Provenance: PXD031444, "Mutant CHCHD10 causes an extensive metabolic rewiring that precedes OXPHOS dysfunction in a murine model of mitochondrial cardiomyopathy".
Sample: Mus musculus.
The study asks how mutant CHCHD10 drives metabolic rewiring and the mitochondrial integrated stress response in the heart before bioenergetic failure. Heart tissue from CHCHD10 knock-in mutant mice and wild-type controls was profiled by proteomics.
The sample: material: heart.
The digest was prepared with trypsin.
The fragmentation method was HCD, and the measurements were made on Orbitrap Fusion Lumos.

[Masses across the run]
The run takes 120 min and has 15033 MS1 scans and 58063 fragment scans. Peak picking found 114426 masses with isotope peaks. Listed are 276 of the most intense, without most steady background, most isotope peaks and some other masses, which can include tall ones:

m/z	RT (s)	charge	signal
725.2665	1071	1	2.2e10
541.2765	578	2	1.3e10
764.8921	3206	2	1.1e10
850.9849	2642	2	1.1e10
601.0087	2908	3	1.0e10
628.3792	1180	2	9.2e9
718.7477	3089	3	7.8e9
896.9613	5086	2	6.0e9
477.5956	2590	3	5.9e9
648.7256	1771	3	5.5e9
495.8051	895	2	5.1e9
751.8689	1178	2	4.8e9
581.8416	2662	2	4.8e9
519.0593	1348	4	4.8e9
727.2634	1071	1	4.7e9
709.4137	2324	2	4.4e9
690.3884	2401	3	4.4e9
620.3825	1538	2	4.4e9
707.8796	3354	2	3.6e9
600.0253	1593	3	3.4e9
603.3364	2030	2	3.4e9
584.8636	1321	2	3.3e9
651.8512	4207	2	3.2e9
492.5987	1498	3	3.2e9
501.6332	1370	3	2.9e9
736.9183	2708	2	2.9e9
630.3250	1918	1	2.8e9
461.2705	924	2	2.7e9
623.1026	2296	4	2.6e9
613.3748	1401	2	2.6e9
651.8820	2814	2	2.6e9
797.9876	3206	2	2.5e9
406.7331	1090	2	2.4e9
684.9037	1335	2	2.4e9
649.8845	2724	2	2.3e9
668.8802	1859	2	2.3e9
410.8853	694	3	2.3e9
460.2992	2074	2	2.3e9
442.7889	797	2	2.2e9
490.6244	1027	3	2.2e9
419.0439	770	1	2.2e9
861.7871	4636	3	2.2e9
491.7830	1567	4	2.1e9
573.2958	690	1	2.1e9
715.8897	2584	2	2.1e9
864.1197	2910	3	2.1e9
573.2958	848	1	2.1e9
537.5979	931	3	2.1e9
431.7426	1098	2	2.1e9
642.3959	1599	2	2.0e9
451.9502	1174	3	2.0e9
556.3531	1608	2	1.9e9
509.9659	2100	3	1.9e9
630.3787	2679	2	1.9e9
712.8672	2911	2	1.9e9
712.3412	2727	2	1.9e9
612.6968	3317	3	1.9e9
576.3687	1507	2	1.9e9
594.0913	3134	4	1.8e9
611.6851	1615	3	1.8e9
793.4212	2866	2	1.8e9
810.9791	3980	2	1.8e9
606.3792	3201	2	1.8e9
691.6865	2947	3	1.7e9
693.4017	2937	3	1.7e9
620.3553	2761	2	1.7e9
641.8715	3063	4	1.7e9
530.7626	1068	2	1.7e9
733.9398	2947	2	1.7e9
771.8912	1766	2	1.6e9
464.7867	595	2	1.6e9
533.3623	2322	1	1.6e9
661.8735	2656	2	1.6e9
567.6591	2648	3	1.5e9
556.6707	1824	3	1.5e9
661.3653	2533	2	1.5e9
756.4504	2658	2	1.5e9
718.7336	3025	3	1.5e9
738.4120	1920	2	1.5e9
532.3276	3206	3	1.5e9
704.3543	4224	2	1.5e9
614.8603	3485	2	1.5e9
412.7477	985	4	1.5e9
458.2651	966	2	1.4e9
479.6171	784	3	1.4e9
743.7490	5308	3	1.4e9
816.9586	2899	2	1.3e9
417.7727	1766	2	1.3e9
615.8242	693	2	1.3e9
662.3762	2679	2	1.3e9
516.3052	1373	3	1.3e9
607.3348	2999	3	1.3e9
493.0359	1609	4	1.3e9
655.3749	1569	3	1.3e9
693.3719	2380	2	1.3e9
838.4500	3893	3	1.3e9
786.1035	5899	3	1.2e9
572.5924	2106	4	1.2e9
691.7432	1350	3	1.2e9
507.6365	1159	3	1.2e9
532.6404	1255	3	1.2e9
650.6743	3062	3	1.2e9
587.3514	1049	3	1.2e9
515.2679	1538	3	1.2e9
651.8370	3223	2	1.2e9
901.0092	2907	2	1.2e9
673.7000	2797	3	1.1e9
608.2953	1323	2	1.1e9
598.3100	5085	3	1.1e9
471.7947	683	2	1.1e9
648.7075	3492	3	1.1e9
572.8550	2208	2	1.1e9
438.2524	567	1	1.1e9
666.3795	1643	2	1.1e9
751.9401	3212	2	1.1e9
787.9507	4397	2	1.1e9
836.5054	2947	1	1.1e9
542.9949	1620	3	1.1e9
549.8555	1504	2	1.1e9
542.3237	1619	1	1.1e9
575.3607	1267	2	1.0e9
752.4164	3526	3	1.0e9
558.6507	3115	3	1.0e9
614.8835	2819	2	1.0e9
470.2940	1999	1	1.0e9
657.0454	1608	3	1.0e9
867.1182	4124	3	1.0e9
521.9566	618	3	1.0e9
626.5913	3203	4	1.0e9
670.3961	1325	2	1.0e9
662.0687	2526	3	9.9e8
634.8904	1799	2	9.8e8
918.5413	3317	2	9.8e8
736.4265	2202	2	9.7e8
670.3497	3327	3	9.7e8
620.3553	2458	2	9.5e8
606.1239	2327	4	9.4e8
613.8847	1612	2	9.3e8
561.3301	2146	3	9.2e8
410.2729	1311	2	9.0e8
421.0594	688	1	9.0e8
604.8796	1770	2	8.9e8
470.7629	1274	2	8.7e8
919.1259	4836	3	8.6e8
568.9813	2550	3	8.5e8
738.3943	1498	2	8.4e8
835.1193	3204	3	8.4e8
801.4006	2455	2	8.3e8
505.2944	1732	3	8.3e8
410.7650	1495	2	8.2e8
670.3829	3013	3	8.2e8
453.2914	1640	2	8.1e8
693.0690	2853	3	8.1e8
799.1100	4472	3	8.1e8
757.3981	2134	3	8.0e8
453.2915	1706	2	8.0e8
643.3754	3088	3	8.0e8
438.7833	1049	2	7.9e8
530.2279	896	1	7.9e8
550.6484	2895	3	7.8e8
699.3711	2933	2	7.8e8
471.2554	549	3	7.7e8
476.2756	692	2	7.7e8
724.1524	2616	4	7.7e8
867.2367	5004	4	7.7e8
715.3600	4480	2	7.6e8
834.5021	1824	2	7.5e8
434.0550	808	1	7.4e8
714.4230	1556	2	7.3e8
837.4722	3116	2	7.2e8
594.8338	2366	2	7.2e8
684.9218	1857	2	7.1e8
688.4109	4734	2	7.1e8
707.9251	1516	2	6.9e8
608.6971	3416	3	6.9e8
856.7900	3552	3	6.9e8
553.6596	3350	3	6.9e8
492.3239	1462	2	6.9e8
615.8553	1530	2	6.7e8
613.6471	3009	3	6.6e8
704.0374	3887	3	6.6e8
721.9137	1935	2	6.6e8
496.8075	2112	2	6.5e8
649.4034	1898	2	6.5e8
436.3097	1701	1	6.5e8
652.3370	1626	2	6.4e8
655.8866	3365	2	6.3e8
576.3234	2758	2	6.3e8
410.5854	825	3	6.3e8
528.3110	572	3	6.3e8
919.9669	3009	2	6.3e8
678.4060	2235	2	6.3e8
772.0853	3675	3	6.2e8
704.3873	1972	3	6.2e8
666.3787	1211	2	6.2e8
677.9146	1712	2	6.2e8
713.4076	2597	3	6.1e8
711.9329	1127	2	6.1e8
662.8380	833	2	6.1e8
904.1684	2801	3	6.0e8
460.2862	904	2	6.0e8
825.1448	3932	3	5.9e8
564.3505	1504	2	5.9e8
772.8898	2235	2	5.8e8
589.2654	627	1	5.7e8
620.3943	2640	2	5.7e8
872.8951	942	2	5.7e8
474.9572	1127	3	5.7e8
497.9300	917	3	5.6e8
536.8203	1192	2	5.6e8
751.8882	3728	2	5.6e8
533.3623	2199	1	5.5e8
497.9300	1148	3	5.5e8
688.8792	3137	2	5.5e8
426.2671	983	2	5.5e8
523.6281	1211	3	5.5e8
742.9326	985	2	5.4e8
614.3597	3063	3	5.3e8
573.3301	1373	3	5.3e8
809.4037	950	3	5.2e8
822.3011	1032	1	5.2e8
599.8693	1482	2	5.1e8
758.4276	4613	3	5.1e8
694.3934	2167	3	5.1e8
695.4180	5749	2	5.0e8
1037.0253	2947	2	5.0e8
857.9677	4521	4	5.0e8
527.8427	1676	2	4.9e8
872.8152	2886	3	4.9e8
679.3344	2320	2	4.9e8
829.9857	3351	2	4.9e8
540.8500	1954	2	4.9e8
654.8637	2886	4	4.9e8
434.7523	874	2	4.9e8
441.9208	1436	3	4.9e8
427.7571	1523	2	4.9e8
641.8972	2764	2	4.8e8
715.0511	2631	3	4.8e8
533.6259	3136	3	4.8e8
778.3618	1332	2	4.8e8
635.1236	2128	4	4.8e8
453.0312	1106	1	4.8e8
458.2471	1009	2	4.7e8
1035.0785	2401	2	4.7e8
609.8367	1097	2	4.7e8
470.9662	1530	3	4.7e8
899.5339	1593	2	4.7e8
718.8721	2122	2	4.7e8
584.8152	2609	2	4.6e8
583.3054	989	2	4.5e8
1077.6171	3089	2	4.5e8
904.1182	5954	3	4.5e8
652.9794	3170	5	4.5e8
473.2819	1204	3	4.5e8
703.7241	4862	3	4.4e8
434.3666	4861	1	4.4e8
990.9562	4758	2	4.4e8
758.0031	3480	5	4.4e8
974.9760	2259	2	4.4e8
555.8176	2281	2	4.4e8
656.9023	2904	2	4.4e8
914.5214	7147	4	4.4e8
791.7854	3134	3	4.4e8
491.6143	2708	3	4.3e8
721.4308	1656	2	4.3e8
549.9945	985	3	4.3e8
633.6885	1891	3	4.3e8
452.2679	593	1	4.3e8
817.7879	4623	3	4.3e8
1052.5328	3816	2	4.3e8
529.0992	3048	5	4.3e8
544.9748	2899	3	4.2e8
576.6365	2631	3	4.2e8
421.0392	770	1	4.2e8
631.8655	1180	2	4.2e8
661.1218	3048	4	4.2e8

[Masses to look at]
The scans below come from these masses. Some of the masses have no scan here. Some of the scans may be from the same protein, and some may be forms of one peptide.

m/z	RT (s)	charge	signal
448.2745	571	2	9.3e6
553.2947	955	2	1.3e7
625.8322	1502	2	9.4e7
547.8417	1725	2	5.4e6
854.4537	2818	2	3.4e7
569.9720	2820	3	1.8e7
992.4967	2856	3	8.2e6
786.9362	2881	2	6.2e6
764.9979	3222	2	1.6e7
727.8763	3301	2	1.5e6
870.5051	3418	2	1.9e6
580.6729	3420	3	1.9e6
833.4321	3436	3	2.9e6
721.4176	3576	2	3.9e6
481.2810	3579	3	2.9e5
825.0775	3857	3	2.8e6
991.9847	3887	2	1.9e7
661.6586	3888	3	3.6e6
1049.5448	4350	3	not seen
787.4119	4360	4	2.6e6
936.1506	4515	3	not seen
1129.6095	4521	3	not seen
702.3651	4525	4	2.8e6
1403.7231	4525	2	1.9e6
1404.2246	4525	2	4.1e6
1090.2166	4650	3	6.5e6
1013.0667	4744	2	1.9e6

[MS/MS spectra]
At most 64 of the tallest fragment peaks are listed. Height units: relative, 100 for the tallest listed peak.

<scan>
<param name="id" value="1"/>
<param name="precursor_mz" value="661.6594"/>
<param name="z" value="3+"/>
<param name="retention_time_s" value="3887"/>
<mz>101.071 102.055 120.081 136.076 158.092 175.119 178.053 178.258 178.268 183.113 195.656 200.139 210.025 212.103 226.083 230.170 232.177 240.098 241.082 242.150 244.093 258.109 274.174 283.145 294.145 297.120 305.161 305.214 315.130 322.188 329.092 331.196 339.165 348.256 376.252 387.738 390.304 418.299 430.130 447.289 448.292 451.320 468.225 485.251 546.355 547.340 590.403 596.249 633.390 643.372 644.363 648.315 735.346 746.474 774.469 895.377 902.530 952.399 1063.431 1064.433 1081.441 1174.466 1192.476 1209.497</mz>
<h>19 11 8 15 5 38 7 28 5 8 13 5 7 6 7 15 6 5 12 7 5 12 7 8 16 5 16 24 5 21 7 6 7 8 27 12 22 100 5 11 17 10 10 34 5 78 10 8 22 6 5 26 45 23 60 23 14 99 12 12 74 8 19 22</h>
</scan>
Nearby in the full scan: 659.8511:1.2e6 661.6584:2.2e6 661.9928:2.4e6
Fragment ions: 175.12 is y1 +R, 322.19 is y2 +F, 485.25 is y3 +Y, 648.32 is y4 +Y, 735.35 is y5 +S, 895.38 is y6 +C[+57.0215], 952.40 is y7 +G, 1081.44 is y8 +E, 1209.50 is y9 +Q, 418.30 is b1 +[+304.2071]-I, 547.34 is b2 +E, 774.47 is b4 +NL, 902.53 is b5 +Q, 158.09 is y1-17, 305.16 is y2-17, 468.23 is y3-17, 1063.43 is y8-18, 1192.48 is y9-17, 596.25 is y9-18^2+, 643.37 is b3-18, 644.36 is b3-17, 390.30 is a1, 633.39 is a3, 746.47 is a4, 226.08 is int(EN-18), 240.10 is int(QE-18), 242.15 is int(LQ), 244.09 is int(EN), 258.11 is int(QE), 297.12 is int(QEG-18), 315.13 is int(QEG), 101.07 is Q immonium, 102.06 is E immonium, 120.08 is F immonium, 136.08 is Y immonium, 305.21 is intact tag, 1064.43 is y8-18 isotope
Top hit: [+304.2071]-IENLQEGC[+57.0215]SYYFR, probability 0.99

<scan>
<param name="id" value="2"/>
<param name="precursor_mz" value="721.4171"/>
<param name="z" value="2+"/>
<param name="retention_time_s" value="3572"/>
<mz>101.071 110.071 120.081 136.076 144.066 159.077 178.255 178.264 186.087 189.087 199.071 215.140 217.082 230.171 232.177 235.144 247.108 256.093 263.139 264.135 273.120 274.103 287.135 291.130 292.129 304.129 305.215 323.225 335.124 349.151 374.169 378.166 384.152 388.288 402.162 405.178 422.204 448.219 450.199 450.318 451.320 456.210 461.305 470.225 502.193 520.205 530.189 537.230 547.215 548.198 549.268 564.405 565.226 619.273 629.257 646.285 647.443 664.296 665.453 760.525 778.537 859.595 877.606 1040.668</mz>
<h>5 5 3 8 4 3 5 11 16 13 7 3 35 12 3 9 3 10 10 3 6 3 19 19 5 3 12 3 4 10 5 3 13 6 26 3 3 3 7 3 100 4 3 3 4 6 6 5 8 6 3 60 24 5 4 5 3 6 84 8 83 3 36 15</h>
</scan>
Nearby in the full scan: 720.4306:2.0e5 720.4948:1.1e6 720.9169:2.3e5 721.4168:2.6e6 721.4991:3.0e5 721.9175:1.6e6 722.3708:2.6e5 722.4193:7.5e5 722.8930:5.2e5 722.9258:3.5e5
Fragment ions: 451.32 is y1 +K[+304.2071], 564.41 is y2 +L, 665.45 is y3 +T, 778.54 is y4 +L, 877.61 is y5 +V, 1040.67 is y6 +Y, 217.08 is b2 +DT, 274.10 is b3 +G, 402.16 is b4 +Q, 565.23 is b5 +Y, 664.30 is b6 +V, 647.44 is y3-18, 760.53 is y4-18, 859.60 is y5-18, 199.07 is b2-18, 256.09 is b3-18, 384.15 is b4-18, 547.22 is b5-18, 548.20 is b5-17, 646.29 is b6-18, 189.09 is a2, 374.17 is a4, 537.23 is a5, 159.08 is int(TG), 186.09 is int(GQ), 215.14 is int(LT), 235.14 is int(YV-28), 263.14 is int(YV), 264.14 is int(QY-28), 287.14 is int(TGQ), 292.13 is int(QY), 349.15 is int(GQY), 448.22 is int(GQYV), 450.20 is int(TGQY), 101.07 is Q immonium, 136.08 is Y immonium, 305.22 is intact tag
Top hit: DTGQYVLTLK[+304.2071], probability 0.99

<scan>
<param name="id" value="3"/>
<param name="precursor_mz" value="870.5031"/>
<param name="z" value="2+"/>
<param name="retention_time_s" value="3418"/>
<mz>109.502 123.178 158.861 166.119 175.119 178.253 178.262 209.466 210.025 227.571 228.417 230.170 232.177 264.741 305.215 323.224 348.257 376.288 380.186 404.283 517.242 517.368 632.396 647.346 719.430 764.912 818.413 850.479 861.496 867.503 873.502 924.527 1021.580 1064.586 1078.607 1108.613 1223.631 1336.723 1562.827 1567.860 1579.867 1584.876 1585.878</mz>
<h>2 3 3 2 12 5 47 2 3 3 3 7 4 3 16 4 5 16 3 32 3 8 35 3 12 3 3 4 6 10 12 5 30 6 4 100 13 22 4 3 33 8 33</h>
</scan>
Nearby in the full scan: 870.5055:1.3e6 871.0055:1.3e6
Fragment ions: 175.12 is y1 +R, 867.50 is y8, 924.53 is y9 +G, 1021.58 is y10 +P, 1108.61 is y11 +S, 1223.63 is y12 +D, 1336.72 is y13 +L, 404.28 is b1 +[+304.2071]-V, 517.37 is b2 +L, 632.40 is b3 +D, 719.43 is b4 +S, 873.50 is b6 +PG, 850.48 is y8-17, 376.29 is a1, 861.50 is prec-18^2+, 305.22 is intact tag
Top hit: [+304.2071]-VLDSPGPPANITVR, probability 0.99

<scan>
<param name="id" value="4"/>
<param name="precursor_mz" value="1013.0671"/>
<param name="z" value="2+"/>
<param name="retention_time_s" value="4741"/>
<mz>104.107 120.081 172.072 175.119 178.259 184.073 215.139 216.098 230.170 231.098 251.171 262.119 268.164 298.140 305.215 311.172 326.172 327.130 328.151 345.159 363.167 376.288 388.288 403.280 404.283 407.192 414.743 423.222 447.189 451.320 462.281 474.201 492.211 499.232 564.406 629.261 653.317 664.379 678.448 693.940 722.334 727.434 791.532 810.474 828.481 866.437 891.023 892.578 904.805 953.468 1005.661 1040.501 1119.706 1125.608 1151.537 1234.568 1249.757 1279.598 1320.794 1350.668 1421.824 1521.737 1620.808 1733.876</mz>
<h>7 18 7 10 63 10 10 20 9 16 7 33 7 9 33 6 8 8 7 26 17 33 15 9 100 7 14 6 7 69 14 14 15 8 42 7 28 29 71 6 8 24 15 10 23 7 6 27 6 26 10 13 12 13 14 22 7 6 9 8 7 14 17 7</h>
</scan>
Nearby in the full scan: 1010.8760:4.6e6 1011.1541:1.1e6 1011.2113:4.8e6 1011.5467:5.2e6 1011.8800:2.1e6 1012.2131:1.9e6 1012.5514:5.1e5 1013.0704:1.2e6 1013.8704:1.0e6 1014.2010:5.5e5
Fragment ions: 451.32 is y1 +K[+304.2071], 564.41 is y2 +L, 678.45 is y3 +N, 791.53 is y4 +I, 892.58 is y5 +T, 1005.66 is y6 +L, 1119.71 is y7 +N, 262.12 is b2 +FN, 363.17 is b3 +T, 492.21 is b4 +E, 345.16 is b3-18, 474.20 is b4-18, 120.08 is F immonium, 305.22 is intact tag
Top hit: FNTEITAENLTINLK[+304.2071], probability 0.99

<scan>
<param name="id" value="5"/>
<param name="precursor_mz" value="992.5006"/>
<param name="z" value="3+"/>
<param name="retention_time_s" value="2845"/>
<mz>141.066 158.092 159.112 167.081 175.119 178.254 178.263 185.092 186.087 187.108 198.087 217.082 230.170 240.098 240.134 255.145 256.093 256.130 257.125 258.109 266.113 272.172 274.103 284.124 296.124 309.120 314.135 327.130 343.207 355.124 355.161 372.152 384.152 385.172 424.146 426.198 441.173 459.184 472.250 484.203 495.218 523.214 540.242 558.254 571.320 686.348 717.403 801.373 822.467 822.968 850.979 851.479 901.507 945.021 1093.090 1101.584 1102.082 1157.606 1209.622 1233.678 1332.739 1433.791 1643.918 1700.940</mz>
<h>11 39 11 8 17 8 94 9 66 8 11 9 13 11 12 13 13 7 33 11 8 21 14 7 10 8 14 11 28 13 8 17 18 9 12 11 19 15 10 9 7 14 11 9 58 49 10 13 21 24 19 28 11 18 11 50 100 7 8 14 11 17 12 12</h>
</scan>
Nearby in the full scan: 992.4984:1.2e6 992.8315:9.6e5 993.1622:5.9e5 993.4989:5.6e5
Fragment ions: 175.12 is y1 +R, 272.17 is y2 +P, 343.21 is y3 +A, 472.25 is y4 +E, 571.32 is y5 +V, 686.35 is y6 +D, 801.37 is y7 +D, 1233.68 is y8 +K[+304.2071], 1332.74 is y9 +V, 1433.79 is y10 +T, 717.40 is y10^2+, 1643.92 is y12 +PI, 822.47 is y12^2+, 1700.94 is y13 +G, 850.98 is y13^2+, 901.51 is y14^2+ +T, 945.02 is y15^2+ +S, 1101.58 is y18^2+ +PSE, 1209.62 is y20^2+ +SE, 186.09 is b2 +NA, 257.13 is b3 +A, 372.15 is b4 +D, 459.18 is b5 +S, 558.25 is b6 +V, 255.15 is y2-17, 240.10 is b3-17, 355.12 is b4-17, 441.17 is b5-18, 540.24 is b6-18, 158.09 is a2, 159.11 is int(SV-28), 167.08 is int(PS-18), 185.09 is int(PS), 187.11 is int(SV), 217.08 is int(SE), 256.09 is int(ADS-18), 256.13 is int(TGP), 258.11 is int(AAD), 274.10 is int(ADS), 296.12 is int(SEP-18), 314.14 is int(SEP), 822.97 is y12^2+ isotope, 851.48 is y13^2+ isotope, 1102.08 is y18^2+ isotope
Top hit: NAADSVSEPSESTGPITVK[+304.2071]DDVEAPR, probability 0.99

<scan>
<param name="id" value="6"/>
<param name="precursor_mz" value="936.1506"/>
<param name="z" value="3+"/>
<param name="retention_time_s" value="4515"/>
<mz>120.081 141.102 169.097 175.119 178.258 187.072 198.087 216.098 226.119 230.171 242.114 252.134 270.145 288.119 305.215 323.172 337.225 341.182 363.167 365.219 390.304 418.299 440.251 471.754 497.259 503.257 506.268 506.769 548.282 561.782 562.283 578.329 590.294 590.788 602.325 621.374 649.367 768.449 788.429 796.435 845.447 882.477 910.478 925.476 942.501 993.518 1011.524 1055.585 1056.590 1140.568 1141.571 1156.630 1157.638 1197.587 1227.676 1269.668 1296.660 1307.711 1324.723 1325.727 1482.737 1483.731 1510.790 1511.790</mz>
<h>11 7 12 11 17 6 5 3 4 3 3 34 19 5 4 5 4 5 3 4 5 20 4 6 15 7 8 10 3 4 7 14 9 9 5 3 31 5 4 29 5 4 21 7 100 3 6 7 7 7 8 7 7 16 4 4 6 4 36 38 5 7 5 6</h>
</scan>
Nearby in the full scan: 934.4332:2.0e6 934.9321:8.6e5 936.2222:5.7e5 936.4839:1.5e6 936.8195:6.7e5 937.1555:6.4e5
Fragment ions: 175.12 is y1 +R, 503.26 is y4 +AQE, 252.13 is y4^2+, 602.33 is y5 +V, 788.43 is y7 +SV, 845.45 is y8 +G, 942.50 is y9 +P, 471.75 is y9^2+, 1055.59 is y10 +I, 1156.63 is y11 +T, 1227.68 is y12 +A, 1324.72 is y13 +P, 1510.79 is y15 +GE, 418.30 is b1 +[+304.2071]-I, 578.33 is b2 +C[+57.0215], 649.37 is b3 +A, 796.44 is b4 +F, 910.48 is b5 +N, 1011.52 is b6 +T, 1140.57 is b7 +E, 1197.59 is b8 +G, 1296.66 is b9 +V, 925.48 is y9-17, 993.52 is b6-18, 390.30 is a1, 621.37 is a3, 882.48 is a5, 141.10 is int(PA-28), 169.10 is int(PA), 187.07 is int(EG), 198.09 is int(NT-18), 216.10 is int(NT), 242.11 is int(PGS), 270.15 is int(PAT), 288.12 is int(TEG), 341.18 is int(PGSV), 363.17 is int(FNT), 440.25 is int(PGSVV), 120.08 is F immonium, 305.22 is intact tag, 1056.59 is y10 isotope, 1141.57 is b7 isotope, 1157.64 is y11 isotope, 1325.73 is y13 isotope, 1511.79 is y15 isotope
Top hit: [+304.2071]-IC[+57.0215]AFNTEGVGEPATIPGSVVAQER, probability 0.99

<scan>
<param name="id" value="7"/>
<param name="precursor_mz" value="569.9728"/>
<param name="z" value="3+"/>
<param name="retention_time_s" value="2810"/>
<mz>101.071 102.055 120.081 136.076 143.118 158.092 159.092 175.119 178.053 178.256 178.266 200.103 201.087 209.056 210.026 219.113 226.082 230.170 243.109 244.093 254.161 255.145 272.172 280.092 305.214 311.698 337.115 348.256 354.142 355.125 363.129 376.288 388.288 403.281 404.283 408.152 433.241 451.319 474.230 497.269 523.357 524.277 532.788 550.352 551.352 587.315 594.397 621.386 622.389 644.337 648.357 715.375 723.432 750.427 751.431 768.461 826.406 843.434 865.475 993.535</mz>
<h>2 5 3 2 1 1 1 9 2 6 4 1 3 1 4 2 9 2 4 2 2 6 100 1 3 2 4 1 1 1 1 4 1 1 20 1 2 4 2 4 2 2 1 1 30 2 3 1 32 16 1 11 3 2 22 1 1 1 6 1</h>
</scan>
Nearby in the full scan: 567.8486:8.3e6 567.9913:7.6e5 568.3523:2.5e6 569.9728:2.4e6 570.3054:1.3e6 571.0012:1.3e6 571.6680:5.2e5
Fragment ions: 175.12 is y1 +R, 272.17 is y2 +P, 474.23 is y4 +SD, 587.32 is y5 +L, 644.34 is y6 +G, 715.38 is y7 +A, 843.43 is y8 +Q, 404.28 is b1 +[+304.2071]-V, 551.35 is b2 +F, 622.39 is b3 +A, 751.43 is b4 +E, 865.48 is b5 +N, 993.54 is b6 +Q, 158.09 is y1-17, 254.16 is y2-18, 255.15 is y2-17, 826.41 is y8-17, 376.29 is a1, 523.36 is a2, 594.40 is a3, 723.43 is a4, 200.10 is int(QA), 201.09 is int(AE), 219.11 is int(FA), 226.08 is int(EN-18), 243.11 is int(NQ), 244.09 is int(EN), 101.07 is Q immonium, 102.06 is E immonium, 120.08 is F immonium, 305.21 is intact tag
Top hit: [+304.2071]-VFAENQAGLSDPR, probability 0.99

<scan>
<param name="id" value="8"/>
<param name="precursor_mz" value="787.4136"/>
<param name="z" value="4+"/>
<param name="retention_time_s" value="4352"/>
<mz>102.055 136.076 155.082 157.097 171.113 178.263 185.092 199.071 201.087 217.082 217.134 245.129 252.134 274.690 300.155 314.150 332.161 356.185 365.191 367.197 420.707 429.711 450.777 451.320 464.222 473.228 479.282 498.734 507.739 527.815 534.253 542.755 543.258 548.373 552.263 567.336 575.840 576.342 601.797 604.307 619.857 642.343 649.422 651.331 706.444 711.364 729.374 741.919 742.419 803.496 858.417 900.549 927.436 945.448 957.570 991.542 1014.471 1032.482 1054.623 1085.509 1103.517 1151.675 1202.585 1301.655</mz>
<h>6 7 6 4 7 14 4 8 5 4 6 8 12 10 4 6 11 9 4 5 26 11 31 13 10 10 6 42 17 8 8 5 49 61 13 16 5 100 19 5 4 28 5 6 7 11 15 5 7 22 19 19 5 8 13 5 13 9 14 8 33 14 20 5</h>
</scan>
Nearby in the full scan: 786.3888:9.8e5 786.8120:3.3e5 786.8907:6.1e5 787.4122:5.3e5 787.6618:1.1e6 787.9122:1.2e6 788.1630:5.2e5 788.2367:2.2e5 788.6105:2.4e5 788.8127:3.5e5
Fragment ions: 451.32 is y1 +K[+304.2071], 548.37 is y2 +P, 274.69 is y2^2+, 649.42 is y3 +T, 706.44 is y4 +G, 803.50 is y5 +P, 900.55 is y6 +P, 450.78 is y6^2+, 957.57 is y7 +G, 1054.62 is y8 +P, 527.82 is y8^2+, 1151.68 is y9 +P, 576.34 is y9^2+, 619.86 is y10^2+ +S, 741.92 is y12^2+ +PF, 479.28 is b2 +[+304.2071]-SS, 642.34 is b3 +Y, 729.37 is b4 +S, 858.42 is b5 +E, 945.45 is b6 +S, 1032.48 is b7 +S, 1103.52 is b8 +A, 1202.59 is b9 +V, 1301.66 is b10 +V, 567.34 is y9-18^2+, 711.36 is b4-18, 927.44 is b6-18, 1014.47 is b7-18, 1085.51 is b8-18, 155.08 is int(PG), 157.10 is int(SP-28), 171.11 is int(AV), 185.09 is int(SP), 199.07 is int(SE-18), 201.09 is int(AE), 217.08 is int(SE), 217.13 is int(PF-28), 245.13 is int(PF), 252.13 is int(PPG), 300.16 is int(VAE), 314.15 is int(PFS-18), 332.16 is int(PFS), 102.06 is E immonium, 136.08 is Y immonium, 742.42 is y12^2+ isotope
Top hit: [+304.2071]-SSYSESSAVVAEYPFSPPGPPGTPK[+304.2071], probability 0.99

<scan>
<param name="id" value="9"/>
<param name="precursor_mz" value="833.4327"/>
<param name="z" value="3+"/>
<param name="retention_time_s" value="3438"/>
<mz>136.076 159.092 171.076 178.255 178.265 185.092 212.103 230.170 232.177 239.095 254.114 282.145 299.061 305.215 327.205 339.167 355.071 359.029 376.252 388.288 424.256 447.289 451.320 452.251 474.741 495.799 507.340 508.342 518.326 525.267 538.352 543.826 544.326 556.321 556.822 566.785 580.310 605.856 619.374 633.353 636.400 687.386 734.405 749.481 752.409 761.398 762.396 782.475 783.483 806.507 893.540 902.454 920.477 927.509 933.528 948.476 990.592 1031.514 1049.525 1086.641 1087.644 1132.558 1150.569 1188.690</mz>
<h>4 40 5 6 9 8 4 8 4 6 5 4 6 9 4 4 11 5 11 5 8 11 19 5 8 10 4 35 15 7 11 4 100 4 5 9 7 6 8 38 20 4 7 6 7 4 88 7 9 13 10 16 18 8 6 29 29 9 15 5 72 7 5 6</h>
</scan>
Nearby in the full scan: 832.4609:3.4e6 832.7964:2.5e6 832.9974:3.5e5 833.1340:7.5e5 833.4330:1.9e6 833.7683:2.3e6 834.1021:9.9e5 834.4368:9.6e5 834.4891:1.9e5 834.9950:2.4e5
Fragment ions: 451.32 is y1 +K[+304.2071], 508.34 is y2 +G, 636.40 is y3 +Q, 749.48 is y4 +L, 806.51 is y5 +G, 893.54 is y6 +S, 990.59 is y7 +P, 495.80 is y7^2+, 1087.64 is y8 +P, 544.33 is y8^2+, 1188.69 is y9 +T, 376.25 is b1 +[+304.2071]-A, 447.29 is b2 +A, 518.33 is b3 +A, 633.35 is b4 +D, 762.40 is b5 +E, 948.48 is b6 +W, 1049.53 is b7 +T, 1150.57 is b8 +T, 619.37 is y3-17, 1031.51 is b7-18, 1132.56 is b8-18, 734.41 is a5, 920.48 is a6, 185.09 is int(PS), 282.15 is int(PPS), 339.17 is int(PPSG), 452.25 is int(PPSGL), 580.31 is int(PPSGLQ), 159.09 is W immonium, 305.22 is intact tag
Top hit: [+304.2071]-AAADEWTTC[+57.0215]TPPSGLQGK[+304.2071], probability 0.99

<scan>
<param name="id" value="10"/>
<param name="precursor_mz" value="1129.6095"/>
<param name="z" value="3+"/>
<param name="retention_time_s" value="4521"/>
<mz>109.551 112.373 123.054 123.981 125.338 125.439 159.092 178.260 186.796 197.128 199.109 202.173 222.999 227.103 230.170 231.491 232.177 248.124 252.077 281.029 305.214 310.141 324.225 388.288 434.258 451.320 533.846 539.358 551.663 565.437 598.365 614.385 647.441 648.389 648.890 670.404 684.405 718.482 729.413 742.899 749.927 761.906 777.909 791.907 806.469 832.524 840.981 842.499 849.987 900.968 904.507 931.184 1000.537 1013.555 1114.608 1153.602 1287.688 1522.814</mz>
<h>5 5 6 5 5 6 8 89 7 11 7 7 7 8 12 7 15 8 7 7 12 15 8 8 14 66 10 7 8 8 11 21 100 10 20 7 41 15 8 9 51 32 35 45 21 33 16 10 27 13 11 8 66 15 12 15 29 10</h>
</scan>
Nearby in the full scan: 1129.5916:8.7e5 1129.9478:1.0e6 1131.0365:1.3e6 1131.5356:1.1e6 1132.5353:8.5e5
Fragment ions: 451.32 is y1 +K[+304.2071], 647.44 is y3 +PV, 324.23 is y3^2+, 718.48 is y4 +A, 832.52 is y6 +GG, 1287.69 is y10, 434.26 is b1 +[+304.2071]-E, 533.85 is b4^2+ +VTK[+304.2071], 598.37 is b5^2+ +E, 648.89 is b6^2+ +T, 684.41 is b7^2+ +A, 749.93 is b8^2+ +M, 806.47 is b9^2+ +L, 849.99 is b10^2+ +S, 1000.54 is b12^2+ +WD, 840.98 is b10-18^2+, 197.13 is int(VP), 199.11 is int(PE-28), 227.10 is int(PE), 159.09 is W immonium, 305.21 is intact tag
Top hit: [+304.2071]-EVTK[+304.2071]ETAMLSWDVPENDGGAPVK[+304.2071] isolated at M+1, probability 0.99

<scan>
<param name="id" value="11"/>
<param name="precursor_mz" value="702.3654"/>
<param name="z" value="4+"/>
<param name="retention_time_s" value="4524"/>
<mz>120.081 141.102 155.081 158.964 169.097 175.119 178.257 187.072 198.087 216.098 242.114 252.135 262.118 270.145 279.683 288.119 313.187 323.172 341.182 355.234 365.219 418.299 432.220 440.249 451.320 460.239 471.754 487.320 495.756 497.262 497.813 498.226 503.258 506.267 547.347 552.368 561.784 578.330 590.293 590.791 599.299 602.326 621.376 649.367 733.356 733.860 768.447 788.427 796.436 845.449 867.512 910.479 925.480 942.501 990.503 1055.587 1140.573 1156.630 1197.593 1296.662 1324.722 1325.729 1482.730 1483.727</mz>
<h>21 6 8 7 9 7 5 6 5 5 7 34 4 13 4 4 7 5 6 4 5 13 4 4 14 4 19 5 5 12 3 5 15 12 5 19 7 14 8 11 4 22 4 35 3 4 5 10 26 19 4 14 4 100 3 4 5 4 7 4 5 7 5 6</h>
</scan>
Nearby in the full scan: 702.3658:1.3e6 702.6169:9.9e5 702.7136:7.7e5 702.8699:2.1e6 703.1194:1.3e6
The same neutral mass as scan 6, at another charge and at about the same time. The peaks in common include scan 6's y5, y7, y8, y9, y9^2+, y10, y11 and y13.
Fragment ions: 175.12 is y1 +R, 432.22 is y3 +QE, 503.26 is y4 +A, 252.14 is y4^2+, 602.33 is y5 +V, 788.43 is y7 +SV, 845.45 is y8 +G, 942.50 is y9 +P, 471.75 is y9^2+, 1055.59 is y10 +I, 1156.63 is y11 +T, 1324.72 is y13 +PA, 418.30 is b1 +[+304.2071]-I, 578.33 is b2 +C[+57.0215], 649.37 is b3 +A, 796.44 is b4 +F, 910.48 is b5 +N, 1140.57 is b7 +TE, 1197.59 is b8 +G, 1296.66 is b9 +V, 1482.73 is b11 +GE, 925.48 is y9-17, 621.38 is a3, 141.10 is int(PA-28), 155.08 is int(PG), 169.10 is int(PA), 187.07 is int(EG), 198.09 is int(NT-18), 216.10 is int(NT), 242.11 is int(PGS), 262.12 is int(FN), 270.15 is int(PAT), 288.12 is int(TEG), 341.18 is int(PGSV), 440.25 is int(PGSVV), 120.08 is F immonium, 1325.73 is y13 isotope, 1483.73 is b11 isotope
Top hit: [+304.2071]-IC[+57.0215]AFNTEGVGEPATIPGSVVAQER, probability 0.99

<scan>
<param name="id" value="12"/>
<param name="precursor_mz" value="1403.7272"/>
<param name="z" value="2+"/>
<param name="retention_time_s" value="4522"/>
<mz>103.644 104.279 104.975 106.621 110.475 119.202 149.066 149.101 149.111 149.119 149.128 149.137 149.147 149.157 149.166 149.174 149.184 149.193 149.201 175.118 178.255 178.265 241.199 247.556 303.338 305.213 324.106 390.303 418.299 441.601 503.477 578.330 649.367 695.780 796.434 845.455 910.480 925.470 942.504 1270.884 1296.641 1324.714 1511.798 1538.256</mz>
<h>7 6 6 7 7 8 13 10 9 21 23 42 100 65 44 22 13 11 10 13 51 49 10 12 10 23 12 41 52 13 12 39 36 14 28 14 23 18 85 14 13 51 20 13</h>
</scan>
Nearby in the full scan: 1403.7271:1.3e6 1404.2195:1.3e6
The same neutral mass as scan 11, at another charge and at about the same time. Shared peaks include that scan's b3, b4, b5, b9, y1, y8, y9 and y13.
Fragment ions: 175.12 is y1 +R, 845.46 is y8, 942.50 is y9 +P, 1324.71 is y13, 418.30 is b1 +[+304.2071]-I, 578.33 is b2 +C[+57.0215], 649.37 is b3 +A, 796.43 is b4 +F, 910.48 is b5 +N, 1296.64 is b9, 925.47 is y9-17, 390.30 is a1, 305.21 is intact tag
Top hit: [+304.2071]-IC[+57.0215]AFNTEGVGEPATIPGSVVAQER, probability 0.90

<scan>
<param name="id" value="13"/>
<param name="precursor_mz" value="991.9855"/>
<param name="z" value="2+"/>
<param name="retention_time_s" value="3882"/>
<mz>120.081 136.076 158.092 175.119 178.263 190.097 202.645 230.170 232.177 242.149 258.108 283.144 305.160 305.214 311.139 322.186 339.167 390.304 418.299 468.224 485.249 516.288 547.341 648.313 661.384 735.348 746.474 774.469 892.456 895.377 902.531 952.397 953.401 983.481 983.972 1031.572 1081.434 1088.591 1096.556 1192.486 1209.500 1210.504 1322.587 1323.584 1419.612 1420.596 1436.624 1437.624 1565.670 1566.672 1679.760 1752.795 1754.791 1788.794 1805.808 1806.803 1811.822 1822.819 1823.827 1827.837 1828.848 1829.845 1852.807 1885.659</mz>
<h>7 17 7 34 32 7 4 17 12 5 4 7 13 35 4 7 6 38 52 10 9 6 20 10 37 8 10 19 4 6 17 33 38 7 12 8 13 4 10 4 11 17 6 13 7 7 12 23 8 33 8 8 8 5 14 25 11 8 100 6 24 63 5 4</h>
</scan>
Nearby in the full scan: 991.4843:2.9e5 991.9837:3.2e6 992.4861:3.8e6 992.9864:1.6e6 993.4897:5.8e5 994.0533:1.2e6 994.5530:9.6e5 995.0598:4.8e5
Same neutral mass as scan 1, at another charge and at about the same time. Shared peaks include scan 1's y2, y3, y4, y5, y6, y7, y8 and y9.
Fragment ions: 175.12 is y1 +R, 322.19 is y2 +F, 485.25 is y3 +Y, 648.31 is y4 +Y, 735.35 is y5 +S, 895.38 is y6 +C[+57.0215], 952.40 is y7 +G, 1081.43 is y8 +E, 1209.50 is y9 +Q, 1322.59 is y10 +L, 1436.62 is y11 +N, 1565.67 is y12 +E, 418.30 is b1 +[+304.2071]-I, 547.34 is b2 +E, 661.38 is b3 +N, 774.47 is b4 +L, 902.53 is b5 +Q, 1031.57 is b6 +E, 1088.59 is b7 +G, 158.09 is y1-17, 305.16 is y2-17, 468.22 is y3-17, 1419.61 is y11-17, 390.30 is a1, 746.47 is a4, 242.15 is int(LQ), 258.11 is int(QE), 283.14 is int(YF-28), 311.14 is int(YF), 120.08 is F immonium, 136.08 is Y immonium, 305.21 is intact tag, 953.40 is y7 isotope, 1210.50 is y9 isotope
Top hit: [+304.2071]-IENLQEGC[+57.0215]SYYFR, probability 0.99

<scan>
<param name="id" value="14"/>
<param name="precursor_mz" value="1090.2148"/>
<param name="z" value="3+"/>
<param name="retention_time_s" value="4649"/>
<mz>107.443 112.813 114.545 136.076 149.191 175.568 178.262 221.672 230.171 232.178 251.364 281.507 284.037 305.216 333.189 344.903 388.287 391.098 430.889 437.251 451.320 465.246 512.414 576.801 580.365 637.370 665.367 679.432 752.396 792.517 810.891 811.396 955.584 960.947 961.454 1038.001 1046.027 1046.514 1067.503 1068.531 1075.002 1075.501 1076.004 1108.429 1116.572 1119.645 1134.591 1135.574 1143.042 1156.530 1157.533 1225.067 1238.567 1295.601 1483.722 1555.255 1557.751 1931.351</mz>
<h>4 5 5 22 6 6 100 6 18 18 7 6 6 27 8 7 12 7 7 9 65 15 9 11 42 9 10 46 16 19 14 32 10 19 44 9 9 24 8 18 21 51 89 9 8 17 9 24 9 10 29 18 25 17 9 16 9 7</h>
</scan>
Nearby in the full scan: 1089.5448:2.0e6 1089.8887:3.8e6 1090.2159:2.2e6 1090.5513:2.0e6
Fragment ions: 451.32 is y1 +K[+304.2071], 580.37 is y2 +E, 679.43 is y3 +V, 792.52 is y4 +I, 955.58 is y5 +Y, 465.25 is b1 +[+304.2071]-C[+57.0215], 665.37 is b3 +SL, 752.40 is b4 +S, 810.89 is b11^2+, 960.95 is b15^2+, 1075.00 is b17^2+ +ID, 1156.53 is b18^2+ +Y, 437.25 is a1, 637.37 is a3, 136.08 is Y immonium, 305.22 is intact tag, 811.40 is b11^2+ isotope, 961.45 is b15^2+ isotope, 1075.50 is b17^2+ isotope, 1076.00 is b17^2+ 2nd isotope
Top hit: [+304.2071]-C[+57.0215]SLSWGRPQEDGGADIDYYIVEK[+304.2071] isolated at M+2, probability 0.95

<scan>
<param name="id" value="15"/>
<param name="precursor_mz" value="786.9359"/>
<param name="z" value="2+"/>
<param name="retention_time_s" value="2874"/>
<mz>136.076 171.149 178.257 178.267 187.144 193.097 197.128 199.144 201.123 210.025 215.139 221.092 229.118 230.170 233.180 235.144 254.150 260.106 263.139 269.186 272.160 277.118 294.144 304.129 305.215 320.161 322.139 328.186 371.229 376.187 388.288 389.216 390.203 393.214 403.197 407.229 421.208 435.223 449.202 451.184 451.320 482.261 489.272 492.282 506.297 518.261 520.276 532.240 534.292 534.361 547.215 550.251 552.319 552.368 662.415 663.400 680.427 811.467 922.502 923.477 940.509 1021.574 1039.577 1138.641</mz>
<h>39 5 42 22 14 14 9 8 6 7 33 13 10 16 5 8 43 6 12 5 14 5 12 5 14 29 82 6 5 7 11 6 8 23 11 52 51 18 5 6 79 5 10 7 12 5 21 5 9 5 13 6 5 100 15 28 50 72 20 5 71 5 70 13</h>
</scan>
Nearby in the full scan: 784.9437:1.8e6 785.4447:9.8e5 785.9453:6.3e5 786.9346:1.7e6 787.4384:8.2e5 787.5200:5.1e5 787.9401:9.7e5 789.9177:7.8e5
Fragment ions: 451.32 is y1 +K[+304.2071], 552.37 is y2 +T, 680.43 is y3 +Q, 811.47 is y4 +M, 940.51 is y5 +E, 1039.58 is y6 +V, 1138.64 is y7 +V, 215.14 is b2 +IT, 272.16 is b3 +G, 435.22 is b4 +Y, 534.29 is b5 +V, 534.36 is y2-18, 662.42 is y3-18, 663.40 is y3-17, 922.50 is y5-18, 923.48 is y5-17, 1021.57 is y6-18, 197.13 is b2-18, 254.15 is b3-18, 187.14 is a2, 407.23 is a4, 506.30 is a5, 171.15 is int(VV-28), 193.10 is int(GY-28), 199.14 is int(VV), 201.12 is int(VE-28), 221.09 is int(GY), 229.12 is int(VE), 235.14 is int(YV-28), 260.11 is int(MQ), 263.14 is int(YV), 304.13 is int(TGY-18), 320.16 is int(GYV), 322.14 is int(TGY), 328.19 is int(VVE), 421.21 is int(TGYV), 136.08 is Y immonium, 305.22 is intact tag
Top hit: ITGYVVEMQTK[+304.2071], probability 0.99

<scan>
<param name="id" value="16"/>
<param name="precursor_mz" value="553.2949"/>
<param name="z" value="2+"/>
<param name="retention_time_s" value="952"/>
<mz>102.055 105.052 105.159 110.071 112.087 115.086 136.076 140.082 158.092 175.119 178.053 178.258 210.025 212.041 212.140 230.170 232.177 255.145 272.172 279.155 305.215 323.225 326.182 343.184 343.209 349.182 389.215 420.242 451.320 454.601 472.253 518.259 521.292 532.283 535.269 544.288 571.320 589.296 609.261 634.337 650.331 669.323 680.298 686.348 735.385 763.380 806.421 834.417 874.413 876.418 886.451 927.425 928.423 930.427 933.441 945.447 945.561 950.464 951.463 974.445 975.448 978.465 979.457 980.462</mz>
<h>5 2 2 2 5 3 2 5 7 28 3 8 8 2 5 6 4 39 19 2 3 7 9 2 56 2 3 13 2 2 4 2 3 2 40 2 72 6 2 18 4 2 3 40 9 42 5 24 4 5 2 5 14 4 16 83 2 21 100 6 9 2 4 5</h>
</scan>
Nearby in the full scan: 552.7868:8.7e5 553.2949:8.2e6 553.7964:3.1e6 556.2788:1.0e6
Compared with scan 5, this peptide measures about 1869.90 Da lighter. The peaks in common include scan 5's y1, y2, y3, y4, y5 and y6.
Fragment ions: 175.12 is y1 +R, 272.17 is y2 +P, 343.21 is y3 +A, 472.25 is y4 +E, 571.32 is y5 +V, 686.35 is y6 +D, 420.24 is b1 +[+304.2071]-D, 535.27 is b2 +D, 634.34 is b3 +V, 763.38 is b4 +E, 834.42 is b5 +A, 158.09 is y1-17, 255.15 is y2-17, 326.18 is y3-17, 669.32 is y6-17, 735.39 is a4, 806.42 is a5, 544.29 is prec-18^2+, 102.06 is E immonium, 112.09 is R-17 immonium, 305.22 is intact tag
Top hit: [+304.2071]-DDVEAPR, probability 0.99

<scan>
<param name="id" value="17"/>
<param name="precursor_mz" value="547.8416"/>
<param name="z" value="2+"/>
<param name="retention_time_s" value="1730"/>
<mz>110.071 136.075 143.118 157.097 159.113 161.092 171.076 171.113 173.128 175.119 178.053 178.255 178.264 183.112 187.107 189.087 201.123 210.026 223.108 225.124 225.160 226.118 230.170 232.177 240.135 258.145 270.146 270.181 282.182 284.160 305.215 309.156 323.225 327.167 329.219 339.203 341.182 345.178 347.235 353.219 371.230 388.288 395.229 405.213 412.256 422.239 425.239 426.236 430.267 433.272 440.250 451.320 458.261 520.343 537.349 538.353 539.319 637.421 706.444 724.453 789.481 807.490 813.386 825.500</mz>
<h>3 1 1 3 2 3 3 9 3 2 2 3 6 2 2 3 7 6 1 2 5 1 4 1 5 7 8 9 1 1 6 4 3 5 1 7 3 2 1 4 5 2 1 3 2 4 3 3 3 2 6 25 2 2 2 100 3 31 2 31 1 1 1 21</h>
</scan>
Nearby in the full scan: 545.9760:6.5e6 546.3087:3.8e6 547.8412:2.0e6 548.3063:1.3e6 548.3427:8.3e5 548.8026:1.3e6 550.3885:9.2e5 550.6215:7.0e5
Fragment ions: 451.32 is y1 +K[+304.2071], 538.35 is y2 +S, 637.42 is y3 +V, 724.45 is y4 +S, 825.50 is y5 +T, 171.11 is b2 +LG, 270.18 is b3 +V, 371.23 is b4 +T, 458.26 is b5 +S, 520.34 is y2-18, 706.44 is y4-18, 807.49 is y5-18, 353.22 is b4-18, 440.25 is b5-18, 143.12 is a2, 430.27 is a5, 157.10 is int(GV), 159.11 is int(SV-28), 161.09 is int(TS-28), 171.08 is int(TS-18), 173.13 is int(VT-28), 183.11 is int(VT-18), 187.11 is int(SV), 189.09 is int(TS), 201.12 is int(VT), 240.14 is int(GVT-18), 258.15 is int(GVT), 345.18 is int(GVTS), 305.22 is intact tag
Top hit: LGVTSVSK[+304.2071], probability 0.99

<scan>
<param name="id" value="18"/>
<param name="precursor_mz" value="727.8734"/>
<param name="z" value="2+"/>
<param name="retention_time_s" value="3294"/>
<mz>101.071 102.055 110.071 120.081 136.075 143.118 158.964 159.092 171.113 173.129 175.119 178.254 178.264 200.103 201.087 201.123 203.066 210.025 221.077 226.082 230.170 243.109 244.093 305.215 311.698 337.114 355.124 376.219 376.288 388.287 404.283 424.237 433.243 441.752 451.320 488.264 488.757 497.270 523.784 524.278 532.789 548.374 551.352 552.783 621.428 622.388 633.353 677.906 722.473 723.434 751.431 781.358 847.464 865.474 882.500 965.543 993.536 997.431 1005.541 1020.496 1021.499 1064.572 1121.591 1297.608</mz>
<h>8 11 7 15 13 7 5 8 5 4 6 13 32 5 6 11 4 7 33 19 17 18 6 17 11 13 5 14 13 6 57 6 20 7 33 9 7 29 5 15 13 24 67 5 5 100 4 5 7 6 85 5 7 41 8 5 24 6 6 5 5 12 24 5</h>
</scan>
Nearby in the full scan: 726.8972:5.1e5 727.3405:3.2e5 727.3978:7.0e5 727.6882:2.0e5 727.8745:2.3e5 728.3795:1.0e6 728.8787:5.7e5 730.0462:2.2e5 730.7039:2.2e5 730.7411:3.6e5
Relative to scan 7, this peptide measures about 253.16 Da lighter. Recurring here: scan 7's b1, b2, b3, b4, b5 and b6.
Fragment ions: 221.08 is y2 +SD, 404.28 is b1 +[+304.2071]-V, 551.35 is b2 +F, 622.39 is b3 +A, 751.43 is b4 +E, 865.47 is b5 +N, 993.54 is b6 +Q, 1064.57 is b7 +A, 1121.59 is b8 +G, 203.07 is y2-18, 847.46 is b5-18, 376.29 is a1, 723.43 is a4, 965.54 is a6, 143.12 is int(GL-28), 171.11 is int(GL), 173.13 is int(LS-28), 200.10 is int(QA), 201.09 is int(AE), 201.12 is int(LS), 226.08 is int(EN-18), 243.11 is int(NQ), 244.09 is int(EN), 101.07 is Q immonium, 102.06 is E immonium, 120.08 is F immonium, 305.22 is intact tag
Top hit: [+304.2071]-VFAENQAGLSD, probability 0.99

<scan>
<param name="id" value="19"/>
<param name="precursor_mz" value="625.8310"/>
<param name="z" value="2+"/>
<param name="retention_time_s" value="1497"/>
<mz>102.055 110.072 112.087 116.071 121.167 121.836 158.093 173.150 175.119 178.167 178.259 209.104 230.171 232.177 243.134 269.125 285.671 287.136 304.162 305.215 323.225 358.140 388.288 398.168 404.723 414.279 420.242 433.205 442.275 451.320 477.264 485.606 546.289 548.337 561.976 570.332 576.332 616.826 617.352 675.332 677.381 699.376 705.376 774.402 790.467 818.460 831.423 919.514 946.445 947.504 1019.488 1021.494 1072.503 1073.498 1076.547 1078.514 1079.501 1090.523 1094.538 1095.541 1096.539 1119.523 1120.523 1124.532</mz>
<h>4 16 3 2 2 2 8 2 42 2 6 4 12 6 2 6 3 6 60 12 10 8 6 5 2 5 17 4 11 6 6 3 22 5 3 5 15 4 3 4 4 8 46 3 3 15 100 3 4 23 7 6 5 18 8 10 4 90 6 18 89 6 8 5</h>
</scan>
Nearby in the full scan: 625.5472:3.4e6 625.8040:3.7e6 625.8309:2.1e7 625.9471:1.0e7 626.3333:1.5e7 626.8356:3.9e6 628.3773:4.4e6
Fragment ions: 175.12 is y1 +R, 304.16 is y2 +E, 433.21 is y3 +E, 546.29 is y4 +I, 675.33 is y5 +E, 774.40 is y6 +V, 831.42 is y7 +G, 420.24 is b1 +[+304.2071]-D, 477.26 is b2 +G, 576.33 is b3 +V, 705.38 is b4 +E, 818.46 is b5 +I, 947.50 is b6 +E, 1076.55 is b7 +E, 158.09 is y1-17, 287.14 is y2-17, 548.34 is a3, 677.38 is a4, 790.47 is a5, 919.51 is a6, 616.83 is prec-18^2+, 243.13 is int(EI), 102.06 is E immonium, 112.09 is R-17 immonium, 305.22 is intact tag
Top hit: [+304.2071]-DGVEIEER, probability 0.99

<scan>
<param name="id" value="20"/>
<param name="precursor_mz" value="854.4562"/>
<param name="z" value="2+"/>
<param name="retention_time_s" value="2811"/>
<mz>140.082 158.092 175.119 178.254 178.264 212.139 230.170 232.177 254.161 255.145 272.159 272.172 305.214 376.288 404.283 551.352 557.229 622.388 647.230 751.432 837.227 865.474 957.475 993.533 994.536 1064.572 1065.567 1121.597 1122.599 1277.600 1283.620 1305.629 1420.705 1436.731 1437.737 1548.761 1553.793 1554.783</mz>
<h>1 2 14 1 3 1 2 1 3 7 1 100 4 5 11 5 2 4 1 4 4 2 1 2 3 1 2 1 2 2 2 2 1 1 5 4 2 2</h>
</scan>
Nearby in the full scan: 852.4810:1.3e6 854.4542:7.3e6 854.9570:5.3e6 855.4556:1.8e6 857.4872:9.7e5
Same neutral mass as scan 7, at another charge and at about the same time. Shared peaks include that scan's b1, b2, b3, b4, b5, b6, y1 and y2.
Fragment ions: 175.12 is y1 +R, 272.17 is y2 +P, 957.48 is y9, 404.28 is b1 +[+304.2071]-V, 551.35 is b2 +F, 622.39 is b3 +A, 751.43 is b4 +E, 865.47 is b5 +N, 993.53 is b6 +Q, 1064.57 is b7 +A, 1121.60 is b8 +G, 1436.73 is b11 +LSD, 158.09 is y1-17, 254.16 is y2-18, 255.15 is y2-17, 376.29 is a1, 305.21 is intact tag, 1065.57 is b7 isotope, 1122.60 is b8 isotope
Top hit: [+304.2071]-VFAENQAGLSDPR, probability 0.99

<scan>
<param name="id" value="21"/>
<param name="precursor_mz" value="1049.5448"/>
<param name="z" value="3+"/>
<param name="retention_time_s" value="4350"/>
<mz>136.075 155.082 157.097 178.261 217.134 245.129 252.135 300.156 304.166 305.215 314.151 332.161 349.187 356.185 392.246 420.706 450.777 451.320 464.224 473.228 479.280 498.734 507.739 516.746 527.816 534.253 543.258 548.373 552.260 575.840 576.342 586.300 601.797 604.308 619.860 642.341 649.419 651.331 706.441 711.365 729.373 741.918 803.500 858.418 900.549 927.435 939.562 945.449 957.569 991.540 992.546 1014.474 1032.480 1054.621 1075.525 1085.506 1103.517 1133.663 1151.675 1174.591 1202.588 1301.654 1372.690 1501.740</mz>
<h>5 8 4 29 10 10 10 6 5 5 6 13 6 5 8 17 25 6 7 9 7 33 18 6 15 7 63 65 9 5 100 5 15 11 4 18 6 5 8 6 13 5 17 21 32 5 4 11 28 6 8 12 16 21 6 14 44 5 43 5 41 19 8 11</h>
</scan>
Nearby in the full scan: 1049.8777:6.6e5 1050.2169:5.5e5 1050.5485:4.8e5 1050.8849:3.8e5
Same neutral mass as scan 8, at another charge and at about the same time. The peaks in common include that scan's y6^2+, y7, y8, y8^2+, y9, y9^2+, y10^2+ and y12^2+.
Fragment ions: 451.32 is y1 +K[+304.2071], 548.37 is y2 +P, 649.42 is y3 +T, 706.44 is y4 +G, 803.50 is y5 +P, 900.55 is y6 +P, 450.78 is y6^2+, 957.57 is y7 +G, 1054.62 is y8 +P, 527.82 is y8^2+, 1151.68 is y9 +P, 576.34 is y9^2+, 619.86 is y10^2+ +S, 741.92 is y12^2+ +PF, 392.25 is b1 +[+304.2071]-S, 479.28 is b2 +S, 642.34 is b3 +Y, 729.37 is b4 +S, 858.42 is b5 +E, 945.45 is b6 +S, 1032.48 is b7 +S, 1103.52 is b8 +A, 1202.59 is b9 +V, 1301.65 is b10 +V, 1372.69 is b11 +A, 1501.74 is b12 +E, 939.56 is y7-18, 1133.66 is y9-18, 711.37 is b4-18, 927.44 is b6-18, 1014.47 is b7-18, 1085.51 is b8-18, 1075.53 is a8, 1174.59 is a9, 155.08 is int(PG), 217.13 is int(PF-28), 245.13 is int(PF), 252.14 is int(PPG), 300.16 is int(VAE), 314.15 is int(PFS-18), 332.16 is int(PFS), 349.19 is int(PPGP), 136.08 is Y immonium, 305.22 is intact tag
Top hit: [+304.2071]-SSYSESSAVVAEYPFSPPGPPGTPK[+304.2071], probability 0.99

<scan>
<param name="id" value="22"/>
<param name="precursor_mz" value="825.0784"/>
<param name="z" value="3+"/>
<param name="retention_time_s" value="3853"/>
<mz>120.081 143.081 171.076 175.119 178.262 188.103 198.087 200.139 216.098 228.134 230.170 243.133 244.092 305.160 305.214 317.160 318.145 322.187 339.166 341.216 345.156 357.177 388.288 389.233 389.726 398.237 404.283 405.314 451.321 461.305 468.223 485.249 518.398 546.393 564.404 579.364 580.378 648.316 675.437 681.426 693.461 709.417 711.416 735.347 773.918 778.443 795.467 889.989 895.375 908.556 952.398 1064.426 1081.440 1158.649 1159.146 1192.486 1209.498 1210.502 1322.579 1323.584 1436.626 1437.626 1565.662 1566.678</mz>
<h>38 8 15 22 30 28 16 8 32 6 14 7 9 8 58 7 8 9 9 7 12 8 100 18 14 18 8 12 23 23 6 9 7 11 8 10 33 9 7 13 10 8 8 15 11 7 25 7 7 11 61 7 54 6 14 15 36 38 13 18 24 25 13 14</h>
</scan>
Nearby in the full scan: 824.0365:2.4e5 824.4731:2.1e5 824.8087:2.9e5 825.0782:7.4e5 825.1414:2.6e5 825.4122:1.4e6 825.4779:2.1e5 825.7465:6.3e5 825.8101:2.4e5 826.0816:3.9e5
Against scan 13, the neutral mass is about 490.26 Da heavier. Recurring here: scan 13's y5, y6, y7, y8, y9, y10, y11 and y12. Shifted by that mass: scan 13's b1 to 908.56 (b5 here).
Fragment ions: 175.12 is y1 +R, 322.19 is y2 +F, 485.25 is y3 +Y, 648.32 is y4 +Y, 735.35 is y5 +S, 895.38 is y6 +C[+57.0215], 952.40 is y7 +G, 1081.44 is y8 +E, 1209.50 is y9 +Q, 1322.58 is y10 +L, 1436.63 is y11 +N, 1565.66 is y12 +E, 216.10 is b2 +NT, 795.47 is b4 +FK[+304.2071], 398.24 is b4^2+, 908.56 is b5 +I, 305.16 is y2-17, 468.22 is y3-17, 198.09 is b2-18, 345.16 is b3-18, 778.44 is b4-17, 389.23 is b4-18^2+, 389.73 is b4-17^2+, 188.10 is a2, 200.14 is int(NL-28), 228.13 is int(NL), 243.13 is int(IE), 244.09 is int(EN), 339.17 is int(IEN-18), 357.18 is int(IEN), 518.40 is int(K[+304.2071]I-28), 546.39 is int(K[+304.2071]I), 580.38 is int(FK[+304.2071]), 675.44 is int(K[+304.2071]IE), 681.43 is int(TFK[+304.2071]), 693.46 is int(FK[+304.2071]I), 120.08 is F immonium, 305.21 is intact tag, 1210.50 is y9 isotope, 1323.58 is y10 isotope, 1437.63 is y11 isotope, 1566.68 is y12 isotope
Top hit: NTFK[+304.2071]IENLQEGC[+57.0215]SYYFR, probability 0.99

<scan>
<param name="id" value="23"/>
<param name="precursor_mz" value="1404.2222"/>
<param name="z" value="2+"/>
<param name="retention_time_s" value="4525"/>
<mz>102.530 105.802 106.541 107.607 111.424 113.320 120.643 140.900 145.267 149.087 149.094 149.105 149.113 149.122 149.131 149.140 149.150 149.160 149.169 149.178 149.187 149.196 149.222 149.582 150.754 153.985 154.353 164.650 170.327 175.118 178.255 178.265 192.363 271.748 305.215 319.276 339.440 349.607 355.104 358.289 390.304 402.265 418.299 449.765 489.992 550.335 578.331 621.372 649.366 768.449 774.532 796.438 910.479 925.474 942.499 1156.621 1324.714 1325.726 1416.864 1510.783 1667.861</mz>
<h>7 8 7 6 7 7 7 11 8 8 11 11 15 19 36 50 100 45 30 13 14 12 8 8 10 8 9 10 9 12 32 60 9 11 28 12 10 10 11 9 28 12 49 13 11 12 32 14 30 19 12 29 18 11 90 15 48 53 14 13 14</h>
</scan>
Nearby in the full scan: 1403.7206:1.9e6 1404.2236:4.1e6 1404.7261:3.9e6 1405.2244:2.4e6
Fragment ions: 175.12 is y1 +R, 942.50 is y9, 1156.62 is y11 +TI, 1324.71 is y13 +PA, 1510.78 is y15 +GE, 418.30 is b1 +[+304.2071]-I, 578.33 is b2 +C[+57.0215], 649.37 is b3 +A, 796.44 is b4 +F, 910.48 is b5 +N, 925.47 is y9-17, 390.30 is a1, 550.34 is a2, 621.37 is a3, 305.22 is intact tag, 1325.73 is y13 isotope
Top hit: [+304.2071]-IC[+57.0215]AFNTEGVGEPATIPGSVVAQER isolated at M+1, probability 0.90

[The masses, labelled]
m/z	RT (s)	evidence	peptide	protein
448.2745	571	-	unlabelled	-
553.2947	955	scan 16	[+304.2071]-DDVEAPR	Ttn
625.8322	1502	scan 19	[+304.2071]-DGVEIEER	Ttn
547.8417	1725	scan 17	LGVTSVSK[+304.2071]	Ttn
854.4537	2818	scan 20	[+304.2071]-VFAENQAGLSDPR	Ttn
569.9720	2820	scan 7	[+304.2071]-VFAENQAGLSDPR	Ttn
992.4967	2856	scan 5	NAADSVSEPSESTGPITVK[+304.2071]DDVEAPR	Ttn
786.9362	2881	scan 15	ITGYVVEMQTK[+304.2071]	Ttn
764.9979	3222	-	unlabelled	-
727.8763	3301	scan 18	[+304.2071]-VFAENQAGLSD	Ttn
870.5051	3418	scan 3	[+304.2071]-VLDSPGPPANITVR	Ttn
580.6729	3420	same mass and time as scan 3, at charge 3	[+304.2071]-VLDSPGPPANITVR	Ttn
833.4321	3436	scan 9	[+304.2071]-AAADEWTTC[+57.0215]TPPSGLQGK[+304.2071]	Ttn
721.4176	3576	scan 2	DTGQYVLTLK[+304.2071]	Ttn
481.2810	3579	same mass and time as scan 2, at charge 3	DTGQYVLTLK[+304.2071]	Ttn
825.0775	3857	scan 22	NTFK[+304.2071]IENLQEGC[+57.0215]SYYFR	Ttn
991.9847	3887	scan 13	[+304.2071]-IENLQEGC[+57.0215]SYYFR	Ttn
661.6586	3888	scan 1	[+304.2071]-IENLQEGC[+57.0215]SYYFR	Ttn
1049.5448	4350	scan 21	[+304.2071]-SSYSESSAVVAEYPFSPPGPPGTPK[+304.2071]	Ttn
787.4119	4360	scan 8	[+304.2071]-SSYSESSAVVAEYPFSPPGPPGTPK[+304.2071]	Ttn
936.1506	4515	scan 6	[+304.2071]-IC[+57.0215]AFNTEGVGEPATIPGSVVAQER	Ttn
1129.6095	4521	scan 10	[+304.2071]-EVTK[+304.2071]ETAMLSWDVPENDGGAPVK[+304.2071] isolated at M+1	Ttn
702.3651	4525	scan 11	[+304.2071]-IC[+57.0215]AFNTEGVGEPATIPGSVVAQER	Ttn
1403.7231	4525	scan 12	[+304.2071]-IC[+57.0215]AFNTEGVGEPATIPGSVVAQER	Ttn
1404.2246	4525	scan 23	[+304.2071]-IC[+57.0215]AFNTEGVGEPATIPGSVVAQER isolated at M+1	Ttn
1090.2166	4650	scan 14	[+304.2071]-C[+57.0215]SLSWGRPQEDGGADIDYYIVEK[+304.2071] isolated at M+2	Ttn
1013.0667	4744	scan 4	FNTEITAENLTINLK[+304.2071]	Ttn

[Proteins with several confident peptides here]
- Scans 1, 2, 3, 4, 5, 6, 7, 8, 9, 10, 11, 12, 13, 14, 15, 16, 17, 18, 19, 20, 21, 22 and 23: 17 peptides of Titin (Ttn, A2ASS6). These scans cover residues 26833-26850, 26867-26890, 27044-27060, 27116-27126, 27359-27383, 27552-27577, 27615-27622, 27645-27654, 27689-27711, 28063-28099, 28170-28177, 28236-28248 and 28312-28326 of its 35213 residues.